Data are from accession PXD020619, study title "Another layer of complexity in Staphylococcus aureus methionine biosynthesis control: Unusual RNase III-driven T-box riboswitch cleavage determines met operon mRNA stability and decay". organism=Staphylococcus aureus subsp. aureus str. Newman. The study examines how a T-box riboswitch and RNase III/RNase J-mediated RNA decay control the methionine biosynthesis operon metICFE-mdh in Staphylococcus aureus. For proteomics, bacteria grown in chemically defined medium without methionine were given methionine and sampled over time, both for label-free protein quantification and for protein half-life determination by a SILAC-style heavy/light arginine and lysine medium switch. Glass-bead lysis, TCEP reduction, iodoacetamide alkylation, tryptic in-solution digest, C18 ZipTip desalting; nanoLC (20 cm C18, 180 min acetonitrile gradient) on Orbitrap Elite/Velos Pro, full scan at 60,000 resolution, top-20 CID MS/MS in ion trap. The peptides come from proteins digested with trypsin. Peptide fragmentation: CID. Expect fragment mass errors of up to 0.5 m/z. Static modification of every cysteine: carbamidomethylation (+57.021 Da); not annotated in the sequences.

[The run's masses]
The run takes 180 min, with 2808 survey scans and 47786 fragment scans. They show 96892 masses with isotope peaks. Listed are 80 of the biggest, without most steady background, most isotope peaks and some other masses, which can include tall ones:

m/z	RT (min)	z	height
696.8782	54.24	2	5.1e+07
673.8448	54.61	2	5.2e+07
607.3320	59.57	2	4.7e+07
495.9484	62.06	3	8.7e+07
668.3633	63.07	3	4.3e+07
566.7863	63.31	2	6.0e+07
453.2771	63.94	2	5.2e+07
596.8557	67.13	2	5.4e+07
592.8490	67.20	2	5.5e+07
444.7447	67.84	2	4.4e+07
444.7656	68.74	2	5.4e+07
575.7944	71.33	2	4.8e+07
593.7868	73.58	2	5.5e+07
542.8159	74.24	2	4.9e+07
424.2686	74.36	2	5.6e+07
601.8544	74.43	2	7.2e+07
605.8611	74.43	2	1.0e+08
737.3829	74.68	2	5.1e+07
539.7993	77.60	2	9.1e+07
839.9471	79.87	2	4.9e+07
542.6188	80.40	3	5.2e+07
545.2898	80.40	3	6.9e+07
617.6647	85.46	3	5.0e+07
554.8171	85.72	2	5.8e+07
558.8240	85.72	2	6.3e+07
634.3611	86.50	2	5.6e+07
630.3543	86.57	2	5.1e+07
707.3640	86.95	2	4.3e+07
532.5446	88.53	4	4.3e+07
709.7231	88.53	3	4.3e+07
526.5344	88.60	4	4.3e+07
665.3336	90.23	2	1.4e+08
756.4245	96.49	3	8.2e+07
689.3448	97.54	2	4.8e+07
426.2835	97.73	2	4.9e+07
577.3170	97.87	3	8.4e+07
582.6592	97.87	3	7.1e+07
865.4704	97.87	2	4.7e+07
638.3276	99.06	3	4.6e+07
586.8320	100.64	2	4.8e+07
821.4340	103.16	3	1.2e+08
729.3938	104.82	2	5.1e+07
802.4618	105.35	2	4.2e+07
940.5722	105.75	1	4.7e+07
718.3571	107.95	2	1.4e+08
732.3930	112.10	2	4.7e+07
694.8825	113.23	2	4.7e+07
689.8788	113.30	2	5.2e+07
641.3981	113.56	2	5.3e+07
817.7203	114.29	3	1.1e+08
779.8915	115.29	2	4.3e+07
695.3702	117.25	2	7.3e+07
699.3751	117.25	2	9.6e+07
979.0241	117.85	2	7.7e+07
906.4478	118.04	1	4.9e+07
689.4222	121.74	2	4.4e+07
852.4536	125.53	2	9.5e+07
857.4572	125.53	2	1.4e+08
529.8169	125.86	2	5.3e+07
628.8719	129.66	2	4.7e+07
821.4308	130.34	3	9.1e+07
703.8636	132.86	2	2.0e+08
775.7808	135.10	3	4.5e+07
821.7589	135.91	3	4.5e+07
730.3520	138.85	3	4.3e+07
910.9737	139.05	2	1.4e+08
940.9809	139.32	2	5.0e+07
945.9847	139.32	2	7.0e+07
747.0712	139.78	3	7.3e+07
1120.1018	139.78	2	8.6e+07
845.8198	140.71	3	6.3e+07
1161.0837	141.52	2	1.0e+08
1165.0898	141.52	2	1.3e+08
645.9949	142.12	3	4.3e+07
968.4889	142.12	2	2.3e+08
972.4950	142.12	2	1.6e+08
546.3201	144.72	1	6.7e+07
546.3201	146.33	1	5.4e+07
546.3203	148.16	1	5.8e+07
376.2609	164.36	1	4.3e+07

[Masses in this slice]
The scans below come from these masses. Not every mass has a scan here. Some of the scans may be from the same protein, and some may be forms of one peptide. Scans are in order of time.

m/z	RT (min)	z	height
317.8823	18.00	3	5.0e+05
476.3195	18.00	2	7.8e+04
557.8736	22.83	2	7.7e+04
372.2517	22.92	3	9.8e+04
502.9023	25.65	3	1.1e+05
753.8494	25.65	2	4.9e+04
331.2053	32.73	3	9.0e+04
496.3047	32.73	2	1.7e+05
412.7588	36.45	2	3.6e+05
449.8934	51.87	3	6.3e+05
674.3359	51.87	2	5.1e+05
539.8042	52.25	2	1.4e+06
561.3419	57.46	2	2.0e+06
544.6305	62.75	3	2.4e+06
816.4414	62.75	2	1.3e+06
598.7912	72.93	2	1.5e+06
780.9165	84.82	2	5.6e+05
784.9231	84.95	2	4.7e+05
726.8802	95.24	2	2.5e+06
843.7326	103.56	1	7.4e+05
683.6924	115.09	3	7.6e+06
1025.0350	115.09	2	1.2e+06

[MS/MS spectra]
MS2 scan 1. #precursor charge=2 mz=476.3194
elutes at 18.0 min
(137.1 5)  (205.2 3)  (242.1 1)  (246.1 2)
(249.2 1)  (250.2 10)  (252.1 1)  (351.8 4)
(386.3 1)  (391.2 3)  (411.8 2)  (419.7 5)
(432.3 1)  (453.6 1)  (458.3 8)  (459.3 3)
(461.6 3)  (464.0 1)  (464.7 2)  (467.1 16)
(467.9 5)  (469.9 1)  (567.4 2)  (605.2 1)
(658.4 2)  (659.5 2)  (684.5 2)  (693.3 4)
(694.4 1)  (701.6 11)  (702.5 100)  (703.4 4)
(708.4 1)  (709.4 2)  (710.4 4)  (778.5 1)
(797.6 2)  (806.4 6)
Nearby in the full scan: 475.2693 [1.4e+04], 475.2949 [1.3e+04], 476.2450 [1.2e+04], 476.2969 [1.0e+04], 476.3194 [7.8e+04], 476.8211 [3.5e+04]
Possible identities: {"IK[Label:13C(6)15N(2)]PHVTIK[Label:13C(6)15N(2)]": "confident, 99%"}
Source protein: Putative phosphoesterase NWMN_0885 (NWMN_0885, A6QFM5) (or a close relative)
Fragment ions: [(702.5, "y6"), (250.2, "b2"), (137.1, "y1-H2O"), (419.7, "y7^2+"), (703.4, "y6 isotope"), (351.8, "y6^2+")]

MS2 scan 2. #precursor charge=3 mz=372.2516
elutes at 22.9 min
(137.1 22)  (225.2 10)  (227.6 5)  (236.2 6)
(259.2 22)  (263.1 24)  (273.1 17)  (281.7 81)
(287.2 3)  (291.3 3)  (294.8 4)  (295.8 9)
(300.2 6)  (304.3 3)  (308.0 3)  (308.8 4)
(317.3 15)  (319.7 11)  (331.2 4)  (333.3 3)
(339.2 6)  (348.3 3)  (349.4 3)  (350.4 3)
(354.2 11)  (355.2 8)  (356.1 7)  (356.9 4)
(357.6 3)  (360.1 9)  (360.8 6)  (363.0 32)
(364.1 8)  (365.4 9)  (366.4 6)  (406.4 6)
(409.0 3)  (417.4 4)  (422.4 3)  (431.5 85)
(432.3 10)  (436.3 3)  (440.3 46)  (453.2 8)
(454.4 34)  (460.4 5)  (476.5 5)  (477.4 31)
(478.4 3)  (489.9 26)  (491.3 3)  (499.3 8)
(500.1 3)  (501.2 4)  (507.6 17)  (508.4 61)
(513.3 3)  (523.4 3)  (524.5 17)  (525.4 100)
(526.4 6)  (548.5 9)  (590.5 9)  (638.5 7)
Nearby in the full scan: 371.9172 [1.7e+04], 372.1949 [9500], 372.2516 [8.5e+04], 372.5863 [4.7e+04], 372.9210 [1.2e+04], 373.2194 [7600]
Possible identities: {"VK[Label:13C(6)15N(2)]QLLAYK[Label:13C(6)15N(2)]K[Label:13C(6)15N(2)]": "confident, 99%"}
Source protein: Large ribosomal subunit protein bL35 (rpmI, A6QHL3)
Fragment ions: [(525.4, "y4"), (508.4, "y8^2+"), (440.3, "y7^2+"), (454.4, "y3"), (477.4, "b4"), (263.1, "y4^2+"), (137.1, "y1-H2O"), (319.7, "y5^2+"), (590.5, "b5"), (295.8, "b5^2+"), (638.5, "y5"), (526.4, "y4 isotope"), (236.2, "b2"), (291.3, "y2"), (478.4, "b4 isotope")]

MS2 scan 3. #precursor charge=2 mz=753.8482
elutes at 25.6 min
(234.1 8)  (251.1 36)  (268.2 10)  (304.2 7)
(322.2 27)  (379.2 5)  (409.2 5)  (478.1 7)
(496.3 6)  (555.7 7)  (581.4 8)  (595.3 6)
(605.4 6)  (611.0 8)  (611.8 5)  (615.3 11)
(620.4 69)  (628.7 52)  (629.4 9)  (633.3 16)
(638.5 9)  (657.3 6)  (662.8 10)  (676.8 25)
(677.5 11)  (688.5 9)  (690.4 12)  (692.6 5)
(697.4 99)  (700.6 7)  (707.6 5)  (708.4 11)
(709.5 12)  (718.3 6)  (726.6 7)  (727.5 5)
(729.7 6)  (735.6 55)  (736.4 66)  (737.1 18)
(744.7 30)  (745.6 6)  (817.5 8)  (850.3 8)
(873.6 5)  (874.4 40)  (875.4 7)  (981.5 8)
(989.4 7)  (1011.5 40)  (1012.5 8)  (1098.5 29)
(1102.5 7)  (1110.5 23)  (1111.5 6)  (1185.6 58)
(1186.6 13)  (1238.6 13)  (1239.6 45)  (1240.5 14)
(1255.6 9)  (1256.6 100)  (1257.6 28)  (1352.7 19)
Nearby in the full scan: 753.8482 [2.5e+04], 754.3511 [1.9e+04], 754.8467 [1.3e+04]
Possible identities: {"IHASSHGCMEELK[Label:13C(6)15N(2)]": "confident, 99%"}
Source protein: Ribonuclease J 2 (rnj2, Q99UJ7)
Fragment ions: [(1256.6, "y11"), (697.4, "y12^2+"), (620.4, "b11^2+"), (1185.6, "y10"), (628.7, "y11^2+"), (1239.6, "b11"), (874.4, "y7"), (1011.5, "y8"), (251.1, "b2"), (744.7, "parent-H2O^2+"), (1098.5, "y9"), (1257.6, "y11 isotope"), (322.2, "b3"), (1110.5, "b10"), (1352.7, "b12"), (633.3, "b6"), (1240.5, "b11 isotope"), (1238.6, "y11-H2O"), (1186.6, "y10 isotope"), (690.4, "b7"), (615.3, "b6-H2O"), (268.2, "y2"), (688.5, "y12-H2O^2+"), (234.1, "b2-NH3"), (981.5, "b9"), (1012.5, "y8 isotope"), (850.3, "b8"), (817.5, "y6"), (555.7, "b10^2+"), (875.4, "y7 isotope"), (304.2, "b3-H2O"), (605.4, "a6"), (496.3, "b5"), (657.3, "y5"), (1111.5, "b10 isotope"), (409.2, "b4")]

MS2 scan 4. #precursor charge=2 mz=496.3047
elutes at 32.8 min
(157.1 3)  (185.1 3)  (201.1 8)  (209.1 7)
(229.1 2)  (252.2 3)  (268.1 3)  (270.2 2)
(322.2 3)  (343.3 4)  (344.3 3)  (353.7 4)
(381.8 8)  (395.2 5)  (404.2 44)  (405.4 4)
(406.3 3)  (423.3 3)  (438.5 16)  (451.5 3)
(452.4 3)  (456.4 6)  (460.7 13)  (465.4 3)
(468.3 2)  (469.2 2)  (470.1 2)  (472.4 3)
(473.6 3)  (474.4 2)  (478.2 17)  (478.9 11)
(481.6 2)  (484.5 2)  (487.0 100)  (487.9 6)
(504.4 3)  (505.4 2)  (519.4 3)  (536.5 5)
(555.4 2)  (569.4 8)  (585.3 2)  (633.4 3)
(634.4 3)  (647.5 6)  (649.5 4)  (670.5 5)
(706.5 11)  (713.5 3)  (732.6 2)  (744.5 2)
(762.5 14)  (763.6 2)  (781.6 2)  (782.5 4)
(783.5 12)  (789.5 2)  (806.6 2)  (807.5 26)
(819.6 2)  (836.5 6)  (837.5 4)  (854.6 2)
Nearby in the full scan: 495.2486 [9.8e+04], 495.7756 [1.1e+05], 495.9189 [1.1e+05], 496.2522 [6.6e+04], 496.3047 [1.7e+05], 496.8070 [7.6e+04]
Possible identities: {"AITHILTSK[Label:13C(6)15N(2)]": "confident, 99%"}
Source protein: RNA pseudouridylate synthase (NWMN_1742, A0A0H3K905)
Fragment ions: [(487.0, "parent-H2O^2+"), (404.2, "y7^2+"), (807.5, "y7"), (438.5, "y4-H2O"), (460.7, "y8^2+"), (706.5, "y6"), (569.4, "y5"), (456.4, "y4"), (536.5, "b5"), (343.3, "y3"), (649.5, "b6"), (157.1, "a2"), (423.3, "b4"), (819.6, "b8-H2O"), (732.6, "b7-H2O"), (789.5, "y7-H2O")]

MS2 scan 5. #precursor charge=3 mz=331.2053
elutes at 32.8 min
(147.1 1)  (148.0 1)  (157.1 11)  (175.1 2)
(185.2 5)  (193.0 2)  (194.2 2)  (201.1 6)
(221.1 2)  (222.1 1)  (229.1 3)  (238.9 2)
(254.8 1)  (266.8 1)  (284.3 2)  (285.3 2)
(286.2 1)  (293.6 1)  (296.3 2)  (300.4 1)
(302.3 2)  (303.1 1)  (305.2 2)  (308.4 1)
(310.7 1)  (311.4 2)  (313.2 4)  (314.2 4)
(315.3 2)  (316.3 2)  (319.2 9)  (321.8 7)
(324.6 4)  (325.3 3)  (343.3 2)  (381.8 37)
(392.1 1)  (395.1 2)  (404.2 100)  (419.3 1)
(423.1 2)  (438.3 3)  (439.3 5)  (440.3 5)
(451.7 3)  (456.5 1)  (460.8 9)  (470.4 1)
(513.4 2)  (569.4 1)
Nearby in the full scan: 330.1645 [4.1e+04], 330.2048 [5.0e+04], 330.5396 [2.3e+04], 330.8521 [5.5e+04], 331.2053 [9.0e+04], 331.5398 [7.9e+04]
Same neutral mass as scan 4, at another charge and at about the same time. Shared peaks include that scan's y3, y7^2+ and y8^2+.
Possible identities: {"AITHILTSK[Label:13C(6)15N(2)]": "confident, 99%"}
Source protein: RNA pseudouridylate synthase (NWMN_1742, A0A0H3K905)
Fragment ions: [(404.2, "y7^2+"), (157.1, "a2"), (460.8, "y8^2+"), (185.2, "b2"), (343.3, "y3")]

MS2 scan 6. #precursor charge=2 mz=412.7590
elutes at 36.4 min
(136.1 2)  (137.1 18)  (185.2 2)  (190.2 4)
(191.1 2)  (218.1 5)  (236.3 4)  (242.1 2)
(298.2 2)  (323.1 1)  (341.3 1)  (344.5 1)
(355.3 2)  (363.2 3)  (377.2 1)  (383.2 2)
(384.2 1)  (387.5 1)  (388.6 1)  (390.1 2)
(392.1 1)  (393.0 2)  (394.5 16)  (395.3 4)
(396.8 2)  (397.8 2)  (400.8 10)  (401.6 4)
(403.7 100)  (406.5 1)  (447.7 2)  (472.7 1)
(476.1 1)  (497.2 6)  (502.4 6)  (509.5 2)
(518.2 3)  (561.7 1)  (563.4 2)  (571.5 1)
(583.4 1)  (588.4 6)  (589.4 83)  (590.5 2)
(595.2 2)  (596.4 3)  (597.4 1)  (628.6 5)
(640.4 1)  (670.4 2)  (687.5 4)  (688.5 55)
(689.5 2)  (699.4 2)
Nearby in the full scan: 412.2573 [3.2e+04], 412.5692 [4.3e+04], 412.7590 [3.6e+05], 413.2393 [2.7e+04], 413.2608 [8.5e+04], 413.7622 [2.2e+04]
Possible identities: {"K[Label:13C(6)15N(2)]VSFLGR[Label:13C(6)15N(4)]": "confident, 99%"}
Source protein: Ribonuclease J 2 (rnj2, Q99UJ7)
Fragment ions: [(403.7, "parent-H2O^2+"), (589.4, "y5"), (688.5, "y6"), (502.4, "y4"), (218.1, "b2-H2O"), (236.3, "b2"), (355.3, "y3"), (590.5, "y5 isotope"), (689.5, "y6 isotope")]

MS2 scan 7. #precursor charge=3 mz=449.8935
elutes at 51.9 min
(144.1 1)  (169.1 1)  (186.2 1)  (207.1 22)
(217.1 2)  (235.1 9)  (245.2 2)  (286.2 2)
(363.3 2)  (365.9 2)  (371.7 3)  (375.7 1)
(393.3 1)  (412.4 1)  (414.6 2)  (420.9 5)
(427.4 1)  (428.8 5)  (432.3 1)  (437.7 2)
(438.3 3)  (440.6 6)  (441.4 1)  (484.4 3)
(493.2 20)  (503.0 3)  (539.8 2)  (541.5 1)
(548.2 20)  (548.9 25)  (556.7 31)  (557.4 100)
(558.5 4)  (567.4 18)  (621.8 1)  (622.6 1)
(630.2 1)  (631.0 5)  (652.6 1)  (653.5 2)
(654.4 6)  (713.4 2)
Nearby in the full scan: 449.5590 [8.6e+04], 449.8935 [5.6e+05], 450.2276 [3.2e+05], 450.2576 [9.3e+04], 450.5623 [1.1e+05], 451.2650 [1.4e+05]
Possible identities: {"SFQEAVDSYR[Label:13C(6)15N(4)]K[Label:13C(6)15N(2)]": "confident, 99%"}
Source protein: Putative phosphoesterase NWMN_0885 (NWMN_0885, A6QFM5) (or a close relative)
Fragment ions: [(557.4, "y9^2+"), (207.1, "a2"), (493.2, "y8^2+"), (548.2, "y9-H2O^2+"), (235.1, "b2"), (428.8, "y7^2+"), (631.0, "y10^2+")]

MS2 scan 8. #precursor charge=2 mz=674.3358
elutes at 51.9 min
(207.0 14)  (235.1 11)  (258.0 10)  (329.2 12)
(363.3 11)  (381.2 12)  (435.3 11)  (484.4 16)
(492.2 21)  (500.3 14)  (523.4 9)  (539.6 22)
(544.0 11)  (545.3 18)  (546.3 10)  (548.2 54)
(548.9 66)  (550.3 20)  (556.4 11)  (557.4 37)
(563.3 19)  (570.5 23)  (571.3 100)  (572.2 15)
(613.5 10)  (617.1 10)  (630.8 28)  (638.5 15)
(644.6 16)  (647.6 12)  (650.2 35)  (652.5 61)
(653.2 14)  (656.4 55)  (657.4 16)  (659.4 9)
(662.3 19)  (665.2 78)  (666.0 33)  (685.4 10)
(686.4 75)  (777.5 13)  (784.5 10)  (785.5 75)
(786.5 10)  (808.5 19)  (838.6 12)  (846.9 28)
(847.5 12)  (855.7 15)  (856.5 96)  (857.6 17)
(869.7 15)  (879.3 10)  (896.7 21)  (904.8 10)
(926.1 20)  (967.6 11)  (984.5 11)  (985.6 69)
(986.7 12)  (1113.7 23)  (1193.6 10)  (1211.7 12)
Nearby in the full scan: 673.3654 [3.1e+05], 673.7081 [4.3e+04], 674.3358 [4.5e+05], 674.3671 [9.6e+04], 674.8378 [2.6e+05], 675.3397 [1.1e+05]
Same neutral mass as scan 7, at another charge and at about the same time. Shared peaks include scan 7's b2, y9^2+ and y10^2+.
Possible identities: {"SFQEAVDSYR[Label:13C(6)15N(4)]K[Label:13C(6)15N(2)]": "confident, 99%"}
Source protein: Putative phosphoesterase NWMN_0885 (NWMN_0885, A6QFM5) (or a close relative)
Fragment ions: [(571.3, "y4"), (856.5, "y7"), (665.2, "parent-H2O^2+"), (785.5, "y6"), (686.4, "y5"), (985.6, "y8"), (557.4, "y9^2+"), (630.8, "y10^2+"), (1113.7, "y9"), (492.2, "b4"), (662.3, "b6"), (563.3, "b5"), (545.3, "b5-H2O"), (857.6, "y7 isotope"), (484.4, "y3"), (572.2, "y4 isotope"), (777.5, "b7"), (986.7, "y8 isotope"), (967.6, "y8-H2O"), (363.3, "b3"), (235.1, "b2"), (786.5, "y6 isotope"), (1193.6, "b10")]

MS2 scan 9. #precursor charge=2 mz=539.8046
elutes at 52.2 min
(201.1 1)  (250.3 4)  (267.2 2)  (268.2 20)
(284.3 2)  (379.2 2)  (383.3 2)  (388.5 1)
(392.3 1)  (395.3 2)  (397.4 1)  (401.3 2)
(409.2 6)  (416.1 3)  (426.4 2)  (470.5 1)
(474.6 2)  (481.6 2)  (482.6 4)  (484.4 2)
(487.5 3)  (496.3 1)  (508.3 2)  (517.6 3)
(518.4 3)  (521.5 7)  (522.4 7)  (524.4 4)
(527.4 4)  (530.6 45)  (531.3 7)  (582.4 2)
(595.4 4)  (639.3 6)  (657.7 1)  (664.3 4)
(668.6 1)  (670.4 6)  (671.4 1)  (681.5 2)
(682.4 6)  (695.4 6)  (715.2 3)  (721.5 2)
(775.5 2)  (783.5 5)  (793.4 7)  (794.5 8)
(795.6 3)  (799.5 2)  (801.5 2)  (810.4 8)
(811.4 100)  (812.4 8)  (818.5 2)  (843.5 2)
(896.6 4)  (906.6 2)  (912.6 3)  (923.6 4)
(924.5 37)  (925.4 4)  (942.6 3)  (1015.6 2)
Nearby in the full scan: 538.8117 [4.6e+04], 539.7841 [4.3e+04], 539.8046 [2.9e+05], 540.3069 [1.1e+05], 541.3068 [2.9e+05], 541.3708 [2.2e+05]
Possible identities: {"R[Label:13C(6)15N(4)]IEWSEIK[Label:13C(6)15N(2)]": "confident, 99%"}
Source protein: Ribonuclease J 2 (rnj2, Q99UJ7)
Fragment ions: [(811.4, "b6"), (530.6, "parent-H2O^2+"), (924.5, "b7"), (268.2, "y2"), (794.5, "b6-NH3"), (812.4, "b6 isotope"), (793.4, "b6-H2O"), (682.4, "b5"), (670.4, "y5"), (409.2, "b3"), (250.3, "y2-H2O"), (595.4, "b4"), (925.4, "b7 isotope"), (664.3, "b5-H2O"), (795.6, "b6-NH3 isotope"), (912.6, "y7"), (484.4, "y4"), (671.4, "y5 isotope")]

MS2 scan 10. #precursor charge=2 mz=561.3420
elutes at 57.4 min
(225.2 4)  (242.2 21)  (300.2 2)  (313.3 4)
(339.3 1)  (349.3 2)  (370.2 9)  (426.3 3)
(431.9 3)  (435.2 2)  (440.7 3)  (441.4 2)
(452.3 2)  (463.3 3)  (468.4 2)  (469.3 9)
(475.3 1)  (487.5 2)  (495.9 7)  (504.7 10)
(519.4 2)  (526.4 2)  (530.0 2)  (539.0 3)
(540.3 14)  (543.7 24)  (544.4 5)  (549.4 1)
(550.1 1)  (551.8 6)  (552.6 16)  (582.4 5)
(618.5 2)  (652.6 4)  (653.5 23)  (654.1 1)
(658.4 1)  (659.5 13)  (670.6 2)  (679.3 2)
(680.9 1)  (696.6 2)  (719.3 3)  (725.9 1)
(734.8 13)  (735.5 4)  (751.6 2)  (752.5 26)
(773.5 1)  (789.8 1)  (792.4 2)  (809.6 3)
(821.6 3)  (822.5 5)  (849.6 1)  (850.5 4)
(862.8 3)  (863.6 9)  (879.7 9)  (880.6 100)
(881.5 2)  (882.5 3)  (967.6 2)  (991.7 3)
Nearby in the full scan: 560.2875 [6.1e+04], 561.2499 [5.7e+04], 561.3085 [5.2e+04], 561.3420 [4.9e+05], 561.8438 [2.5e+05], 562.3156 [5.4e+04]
Possible identities: {"IQQVLNIASK[Label:13C(6)15N(2)]": "confident, 99%"}
Source protein: Ribonuclease J 2 (rnj2, Q99UJ7)
Fragment ions: [(880.6, "y8"), (752.5, "y7"), (653.5, "y6"), (242.2, "b2 or y2"), (552.6, "parent-H2O^2+"), (540.3, "y5"), (370.2, "b3"), (469.3, "b4"), (863.6, "b8-NH3 or y8-NH3"), (582.4, "b5"), (735.5, "y7-NH3"), (313.3, "y3"), (809.6, "b7"), (991.7, "y9-NH3"), (426.3, "y4"), (452.3, "b4-NH3"), (881.5, "y8 isotope"), (696.6, "b6"), (792.4, "b7-NH3"), (967.6, "b9")]

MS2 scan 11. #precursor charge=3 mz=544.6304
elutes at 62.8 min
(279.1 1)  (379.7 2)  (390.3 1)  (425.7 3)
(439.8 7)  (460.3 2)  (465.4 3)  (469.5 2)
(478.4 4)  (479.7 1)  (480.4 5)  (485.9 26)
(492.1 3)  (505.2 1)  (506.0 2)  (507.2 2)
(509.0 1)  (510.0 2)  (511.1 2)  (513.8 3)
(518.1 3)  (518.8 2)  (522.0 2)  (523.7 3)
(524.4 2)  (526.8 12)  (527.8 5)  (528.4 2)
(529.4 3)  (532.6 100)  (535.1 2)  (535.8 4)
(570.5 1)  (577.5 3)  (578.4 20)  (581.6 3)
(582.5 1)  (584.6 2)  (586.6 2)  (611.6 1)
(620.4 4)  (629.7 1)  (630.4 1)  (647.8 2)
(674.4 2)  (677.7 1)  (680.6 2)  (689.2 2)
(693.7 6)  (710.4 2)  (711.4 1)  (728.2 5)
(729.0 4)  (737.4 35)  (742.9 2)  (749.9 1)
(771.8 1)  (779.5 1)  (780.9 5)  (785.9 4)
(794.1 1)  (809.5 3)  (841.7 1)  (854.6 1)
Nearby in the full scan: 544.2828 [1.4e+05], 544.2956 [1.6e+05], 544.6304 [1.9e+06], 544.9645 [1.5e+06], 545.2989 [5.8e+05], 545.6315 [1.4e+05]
Possible identities: {"ASSFK[Label:13C(6)15N(2)]PTNNVIYFK[Label:13C(6)15N(2)]": "confident, 99%"}
Source protein: Putative phosphoesterase NWMN_0885 (NWMN_0885, A6QFM5) (or a close relative)
Fragment ions: [(737.4, "y12^2+"), (578.4, "y4"), (478.4, "b9^2+"), (620.4, "y10^2+"), (529.4, "b5"), (465.4, "y3"), (584.6, "b11^2+")]

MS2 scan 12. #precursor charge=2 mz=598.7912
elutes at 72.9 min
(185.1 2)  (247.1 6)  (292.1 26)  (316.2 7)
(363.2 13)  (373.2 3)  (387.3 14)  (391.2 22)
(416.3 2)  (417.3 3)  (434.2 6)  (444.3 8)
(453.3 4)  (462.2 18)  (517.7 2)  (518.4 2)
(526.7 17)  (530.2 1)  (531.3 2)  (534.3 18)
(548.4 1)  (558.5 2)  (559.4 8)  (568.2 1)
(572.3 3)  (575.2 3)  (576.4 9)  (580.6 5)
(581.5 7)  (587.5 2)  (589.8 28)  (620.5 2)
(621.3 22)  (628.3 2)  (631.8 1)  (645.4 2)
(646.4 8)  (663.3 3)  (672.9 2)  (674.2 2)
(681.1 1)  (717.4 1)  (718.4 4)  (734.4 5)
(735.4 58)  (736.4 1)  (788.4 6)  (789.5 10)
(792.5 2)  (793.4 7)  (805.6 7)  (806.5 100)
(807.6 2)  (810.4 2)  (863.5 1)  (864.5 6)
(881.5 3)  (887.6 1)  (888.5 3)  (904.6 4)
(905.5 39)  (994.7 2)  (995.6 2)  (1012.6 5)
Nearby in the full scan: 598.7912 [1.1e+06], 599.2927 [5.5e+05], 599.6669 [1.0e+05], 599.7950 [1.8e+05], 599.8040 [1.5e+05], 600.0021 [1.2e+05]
Possible identities: {"SGFVANSFAMR[Label:13C(6)15N(4)]": "confident, 99%"}
Source protein: Uncharacterized protein (NWMN_0534, A0A0H3KB62)
Fragment ions: [(806.5, "y7"), (735.4, "y6"), (905.5, "y8"), (589.8, "parent-H2O^2+"), (292.1, "b3"), (621.3, "y5"), (391.2, "b4"), (534.3, "y4"), (462.2, "b5"), (526.7, "y9^2+"), (387.3, "y3"), (363.2, "a4"), (789.5, "y7-NH3"), (576.4, "b6"), (559.4, "b6-NH3"), (646.4, "b7-NH3"), (316.2, "y2"), (793.4, "b8-NH3"), (864.5, "b9-NH3"), (788.4, "y7-H2O"), (1012.6, "b10"), (453.3, "y8^2+"), (718.4, "y6-NH3"), (888.5, "y8-NH3"), (881.5, "b9"), (373.2, "b4-H2O"), (663.3, "b7"), (185.1, "y1"), (810.4, "b8"), (807.6, "y7 isotope"), (736.4, "y6 isotope")]

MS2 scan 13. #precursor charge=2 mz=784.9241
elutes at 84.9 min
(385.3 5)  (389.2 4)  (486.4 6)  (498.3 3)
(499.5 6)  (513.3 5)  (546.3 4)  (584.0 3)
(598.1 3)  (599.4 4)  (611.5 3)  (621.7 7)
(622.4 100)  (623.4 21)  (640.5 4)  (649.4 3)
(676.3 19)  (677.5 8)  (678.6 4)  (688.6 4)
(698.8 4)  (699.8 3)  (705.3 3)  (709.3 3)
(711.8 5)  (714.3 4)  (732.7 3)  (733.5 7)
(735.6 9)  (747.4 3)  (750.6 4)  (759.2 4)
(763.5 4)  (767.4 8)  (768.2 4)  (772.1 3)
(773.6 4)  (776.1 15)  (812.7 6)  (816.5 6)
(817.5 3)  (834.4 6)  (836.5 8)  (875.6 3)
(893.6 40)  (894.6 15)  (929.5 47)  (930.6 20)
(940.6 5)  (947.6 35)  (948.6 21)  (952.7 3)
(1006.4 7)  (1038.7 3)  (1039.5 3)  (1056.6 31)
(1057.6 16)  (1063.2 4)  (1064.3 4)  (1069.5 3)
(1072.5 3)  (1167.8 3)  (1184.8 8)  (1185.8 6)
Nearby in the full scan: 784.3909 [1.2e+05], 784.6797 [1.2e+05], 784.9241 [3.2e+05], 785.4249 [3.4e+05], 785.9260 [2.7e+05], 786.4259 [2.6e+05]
Possible identities: {"AAELQYGTIPQLEK[Label:13C(6)15N(2)]": "confident, 99%"}
Source protein: Chaperone protein ClpB (clpB, Q99VB5)
Fragment ions: [(622.4, "y5"), (929.5, "b9-H2O"), (893.6, "y8"), (947.6, "b9"), (1056.6, "y9"), (948.6, "b9 isotope"), (623.4, "y5 isotope"), (930.6, "b9-H2O isotope"), (676.3, "b6"), (1057.6, "y9 isotope"), (894.6, "y8 isotope"), (776.1, "parent-H2O^2+"), (735.6, "y6"), (836.5, "y7"), (677.5, "b6 isotope"), (1184.8, "y10"), (733.5, "b7"), (816.5, "b8-H2O"), (1185.8, "y10 isotope"), (834.4, "b8"), (513.3, "b5"), (385.3, "b4"), (875.6, "y8-H2O"), (649.4, "y11^2+"), (1038.7, "y9-H2O"), (1167.8, "y10-NH3")]

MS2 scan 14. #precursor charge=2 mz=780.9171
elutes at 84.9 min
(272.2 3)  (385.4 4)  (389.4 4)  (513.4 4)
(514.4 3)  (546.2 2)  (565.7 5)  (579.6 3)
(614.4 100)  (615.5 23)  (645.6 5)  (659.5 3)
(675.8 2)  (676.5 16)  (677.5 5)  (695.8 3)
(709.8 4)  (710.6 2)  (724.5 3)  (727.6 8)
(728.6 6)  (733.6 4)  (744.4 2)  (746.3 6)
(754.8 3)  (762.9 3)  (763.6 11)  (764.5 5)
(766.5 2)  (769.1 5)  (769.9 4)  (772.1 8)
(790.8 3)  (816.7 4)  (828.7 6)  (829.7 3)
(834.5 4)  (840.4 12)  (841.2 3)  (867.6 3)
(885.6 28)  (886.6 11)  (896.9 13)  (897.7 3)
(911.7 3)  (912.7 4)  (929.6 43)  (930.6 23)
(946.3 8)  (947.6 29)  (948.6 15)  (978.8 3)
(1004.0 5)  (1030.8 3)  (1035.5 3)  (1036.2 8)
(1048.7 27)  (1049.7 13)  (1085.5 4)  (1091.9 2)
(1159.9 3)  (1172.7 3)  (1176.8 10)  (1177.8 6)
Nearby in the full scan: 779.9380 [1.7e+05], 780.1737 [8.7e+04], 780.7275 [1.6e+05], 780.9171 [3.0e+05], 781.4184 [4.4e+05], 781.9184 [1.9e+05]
Against scan 13, the neutral mass is about 8.01 Da lighter. Recurring here: that scan's b4, b5, b6, b7, b8 and b9. Moved by the same mass: scan 13's y5 to 614.4, y6 to 727.6, y7 to 828.7, y8 to 885.6, y9 to 1048.7.
Possible identities: {"AAELQYGTIPQLEK": "confident, 99%"}
Source protein: Chaperone protein ClpB (clpB, Q99VB5)
Fragment ions: [(614.4, "y5"), (929.6, "b9-H2O"), (947.6, "b9"), (885.6, "y8"), (1048.7, "y9"), (615.5, "y5 isotope"), (676.5, "b6"), (948.6, "b9 isotope"), (1049.7, "y9 isotope"), (886.6, "y8 isotope"), (1176.8, "y10"), (772.1, "parent-H2O^2+"), (727.6, "y6"), (828.7, "y7"), (1177.8, "y10 isotope"), (645.6, "y11^2+"), (677.5, "b6 isotope"), (834.5, "b8"), (513.4, "b5"), (385.4, "b4"), (389.4, "y3"), (733.6, "b7"), (867.6, "y8-H2O"), (659.5, "b6-NH3"), (1172.7, "b11"), (272.2, "b3"), (829.7, "y7 isotope")]

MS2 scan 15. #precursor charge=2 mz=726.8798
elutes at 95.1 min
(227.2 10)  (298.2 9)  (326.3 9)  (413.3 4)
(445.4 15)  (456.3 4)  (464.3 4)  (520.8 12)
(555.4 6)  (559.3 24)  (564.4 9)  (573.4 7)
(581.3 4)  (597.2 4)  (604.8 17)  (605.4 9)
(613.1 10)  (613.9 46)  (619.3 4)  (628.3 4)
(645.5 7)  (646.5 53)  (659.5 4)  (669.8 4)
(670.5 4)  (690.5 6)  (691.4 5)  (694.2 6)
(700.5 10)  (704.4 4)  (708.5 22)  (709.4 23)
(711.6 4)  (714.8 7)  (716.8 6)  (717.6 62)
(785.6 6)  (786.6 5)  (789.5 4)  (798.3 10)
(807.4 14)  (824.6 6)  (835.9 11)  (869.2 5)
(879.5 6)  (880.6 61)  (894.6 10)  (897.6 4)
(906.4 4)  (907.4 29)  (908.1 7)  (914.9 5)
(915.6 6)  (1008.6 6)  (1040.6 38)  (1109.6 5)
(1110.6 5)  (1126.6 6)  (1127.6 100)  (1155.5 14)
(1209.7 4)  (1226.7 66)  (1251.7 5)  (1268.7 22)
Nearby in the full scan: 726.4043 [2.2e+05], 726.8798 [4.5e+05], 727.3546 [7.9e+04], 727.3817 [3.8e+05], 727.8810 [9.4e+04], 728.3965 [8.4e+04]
Possible identities: {"LIVSCYASNFIR[Label:13C(6)15N(4)]": "confident, 99%"}
Source protein: Ribonuclease J 2 (rnj2, Q99UJ7)
Fragment ions: [(1127.6, "y9"), (1226.7, "y10"), (717.6, "y6"), (880.6, "y7"), (646.5, "y5"), (613.9, "y10^2+"), (1040.6, "y8"), (559.3, "y4"), (1268.7, "b11"), (445.4, "y3"), (807.4, "b7"), (1155.5, "b10"), (520.8, "y8^2+"), (700.5, "y6-NH3"), (227.2, "b2"), (894.6, "b8"), (564.4, "y9^2+"), (326.3, "b3"), (298.2, "y2"), (573.4, "b5"), (555.4, "b5-H2O"), (1008.6, "b9"), (1109.6, "y9-H2O"), (1251.7, "b11-NH3"), (1209.7, "y10-NH3"), (670.5, "y11^2+"), (789.5, "b7-H2O"), (413.3, "b4"), (628.3, "y5-H2O")]

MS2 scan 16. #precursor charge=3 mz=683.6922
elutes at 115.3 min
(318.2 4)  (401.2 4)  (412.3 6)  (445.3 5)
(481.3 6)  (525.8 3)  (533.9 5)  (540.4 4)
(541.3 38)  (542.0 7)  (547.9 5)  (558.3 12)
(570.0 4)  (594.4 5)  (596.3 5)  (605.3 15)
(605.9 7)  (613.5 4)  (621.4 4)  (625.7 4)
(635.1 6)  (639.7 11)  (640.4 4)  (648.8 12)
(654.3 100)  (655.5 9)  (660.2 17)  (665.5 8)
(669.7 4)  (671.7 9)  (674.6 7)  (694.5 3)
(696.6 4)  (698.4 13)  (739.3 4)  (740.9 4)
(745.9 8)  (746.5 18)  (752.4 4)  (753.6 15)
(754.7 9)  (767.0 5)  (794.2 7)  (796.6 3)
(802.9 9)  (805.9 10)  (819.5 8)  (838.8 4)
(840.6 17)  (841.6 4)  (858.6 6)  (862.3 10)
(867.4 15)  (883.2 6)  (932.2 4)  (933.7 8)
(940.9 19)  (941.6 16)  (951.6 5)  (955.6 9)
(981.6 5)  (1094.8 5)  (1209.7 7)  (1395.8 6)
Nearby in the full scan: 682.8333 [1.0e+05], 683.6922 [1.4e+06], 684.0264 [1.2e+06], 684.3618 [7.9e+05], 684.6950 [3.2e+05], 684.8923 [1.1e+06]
Possible identities: {"APFEIK[Label:13C(6)15N(2)]DGDLDSVIEQVR[Label:13C(6)15N(4)]": "confident, 99%"}
Source protein: Putative phosphoesterase NWMN_0885 (NWMN_0885, A6QFM5)
Fragment ions: [(654.3, "y5"), (541.3, "y4"), (940.9, "y16^2+"), (660.2, "y17^3+"), (840.6, "y7"), (605.3, "b11^2+"), (753.6, "y6"), (867.4, "y15^2+"), (698.4, "b13^2+"), (558.3, "b5"), (648.8, "b12^2+"), (639.7, "b12-H2O^2+"), (754.7, "y6 isotope"), (802.9, "y14^2+"), (955.6, "y8"), (655.5, "y5 isotope"), (819.5, "b15^2+"), (1209.7, "b11"), (1395.8, "b13"), (412.3, "y3"), (981.6, "b9"), (445.3, "b4"), (547.9, "b10^2+"), (1094.8, "b10"), (841.6, "y7 isotope"), (694.5, "b6")]

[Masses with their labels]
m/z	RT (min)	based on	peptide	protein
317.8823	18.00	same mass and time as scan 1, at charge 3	IK[Label:13C(6)15N(2)]PHVTIK[Label:13C(6)15N(2)]	NWMN_0885 (or a close relative)
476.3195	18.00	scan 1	IK[Label:13C(6)15N(2)]PHVTIK[Label:13C(6)15N(2)]	NWMN_0885 (or a close relative)
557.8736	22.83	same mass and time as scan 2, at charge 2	VK[Label:13C(6)15N(2)]QLLAYK[Label:13C(6)15N(2)]K[Label:13C(6)15N(2)]	rpmI
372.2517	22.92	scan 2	VK[Label:13C(6)15N(2)]QLLAYK[Label:13C(6)15N(2)]K[Label:13C(6)15N(2)]	rpmI
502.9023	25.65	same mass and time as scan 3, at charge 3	IHASSHGCMEELK[Label:13C(6)15N(2)]	rnj2
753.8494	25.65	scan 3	IHASSHGCMEELK[Label:13C(6)15N(2)]	rnj2
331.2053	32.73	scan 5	AITHILTSK[Label:13C(6)15N(2)]	RNA pseudouridylate synthase (A0A0H3K905)
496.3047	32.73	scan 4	AITHILTSK[Label:13C(6)15N(2)]	RNA pseudouridylate synthase (A0A0H3K905)
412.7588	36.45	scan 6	K[Label:13C(6)15N(2)]VSFLGR[Label:13C(6)15N(4)]	rnj2
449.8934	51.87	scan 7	SFQEAVDSYR[Label:13C(6)15N(4)]K[Label:13C(6)15N(2)]	NWMN_0885 (or a close relative)
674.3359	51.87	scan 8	SFQEAVDSYR[Label:13C(6)15N(4)]K[Label:13C(6)15N(2)]	NWMN_0885 (or a close relative)
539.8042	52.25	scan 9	R[Label:13C(6)15N(4)]IEWSEIK[Label:13C(6)15N(2)]	rnj2
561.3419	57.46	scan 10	IQQVLNIASK[Label:13C(6)15N(2)]	rnj2
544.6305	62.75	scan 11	ASSFK[Label:13C(6)15N(2)]PTNNVIYFK[Label:13C(6)15N(2)]	NWMN_0885 (or a close relative)
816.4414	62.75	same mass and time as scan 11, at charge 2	ASSFK[Label:13C(6)15N(2)]PTNNVIYFK[Label:13C(6)15N(2)]	NWMN_0885 (or a close relative)
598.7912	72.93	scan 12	SGFVANSFAMR[Label:13C(6)15N(4)]	Uncharacterized protein (A0A0H3KB62)
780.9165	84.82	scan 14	AAELQYGTIPQLEK	clpB
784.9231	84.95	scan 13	AAELQYGTIPQLEK[Label:13C(6)15N(2)]	clpB
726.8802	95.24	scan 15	LIVSCYASNFIR[Label:13C(6)15N(4)]	rnj2
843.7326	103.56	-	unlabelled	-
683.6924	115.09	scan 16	APFEIK[Label:13C(6)15N(2)]DGDLDSVIEQVR[Label:13C(6)15N(4)]	NWMN_0885
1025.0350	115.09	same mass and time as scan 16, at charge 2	APFEIK[Label:13C(6)15N(2)]DGDLDSVIEQVR[Label:13C(6)15N(4)]	NWMN_0885

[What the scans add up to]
- Scans 1, 7, 8, 11 and 16: 4 peptides of Putative phosphoesterase NWMN_0885 (NWMN_0885, A6QFM5). These scans cover residues 12-22, 31-56 and 72-85 of its 169 residues. 3 of the peptides could also come from a close relative.
- Scans 3, 6, 9, 10 and 15: 5 peptides of Ribonuclease J 2 (rnj2, Q99UJ7). These scans cover residues 229-250, 254-260, 365-377 and 522-529 of its 557 residues.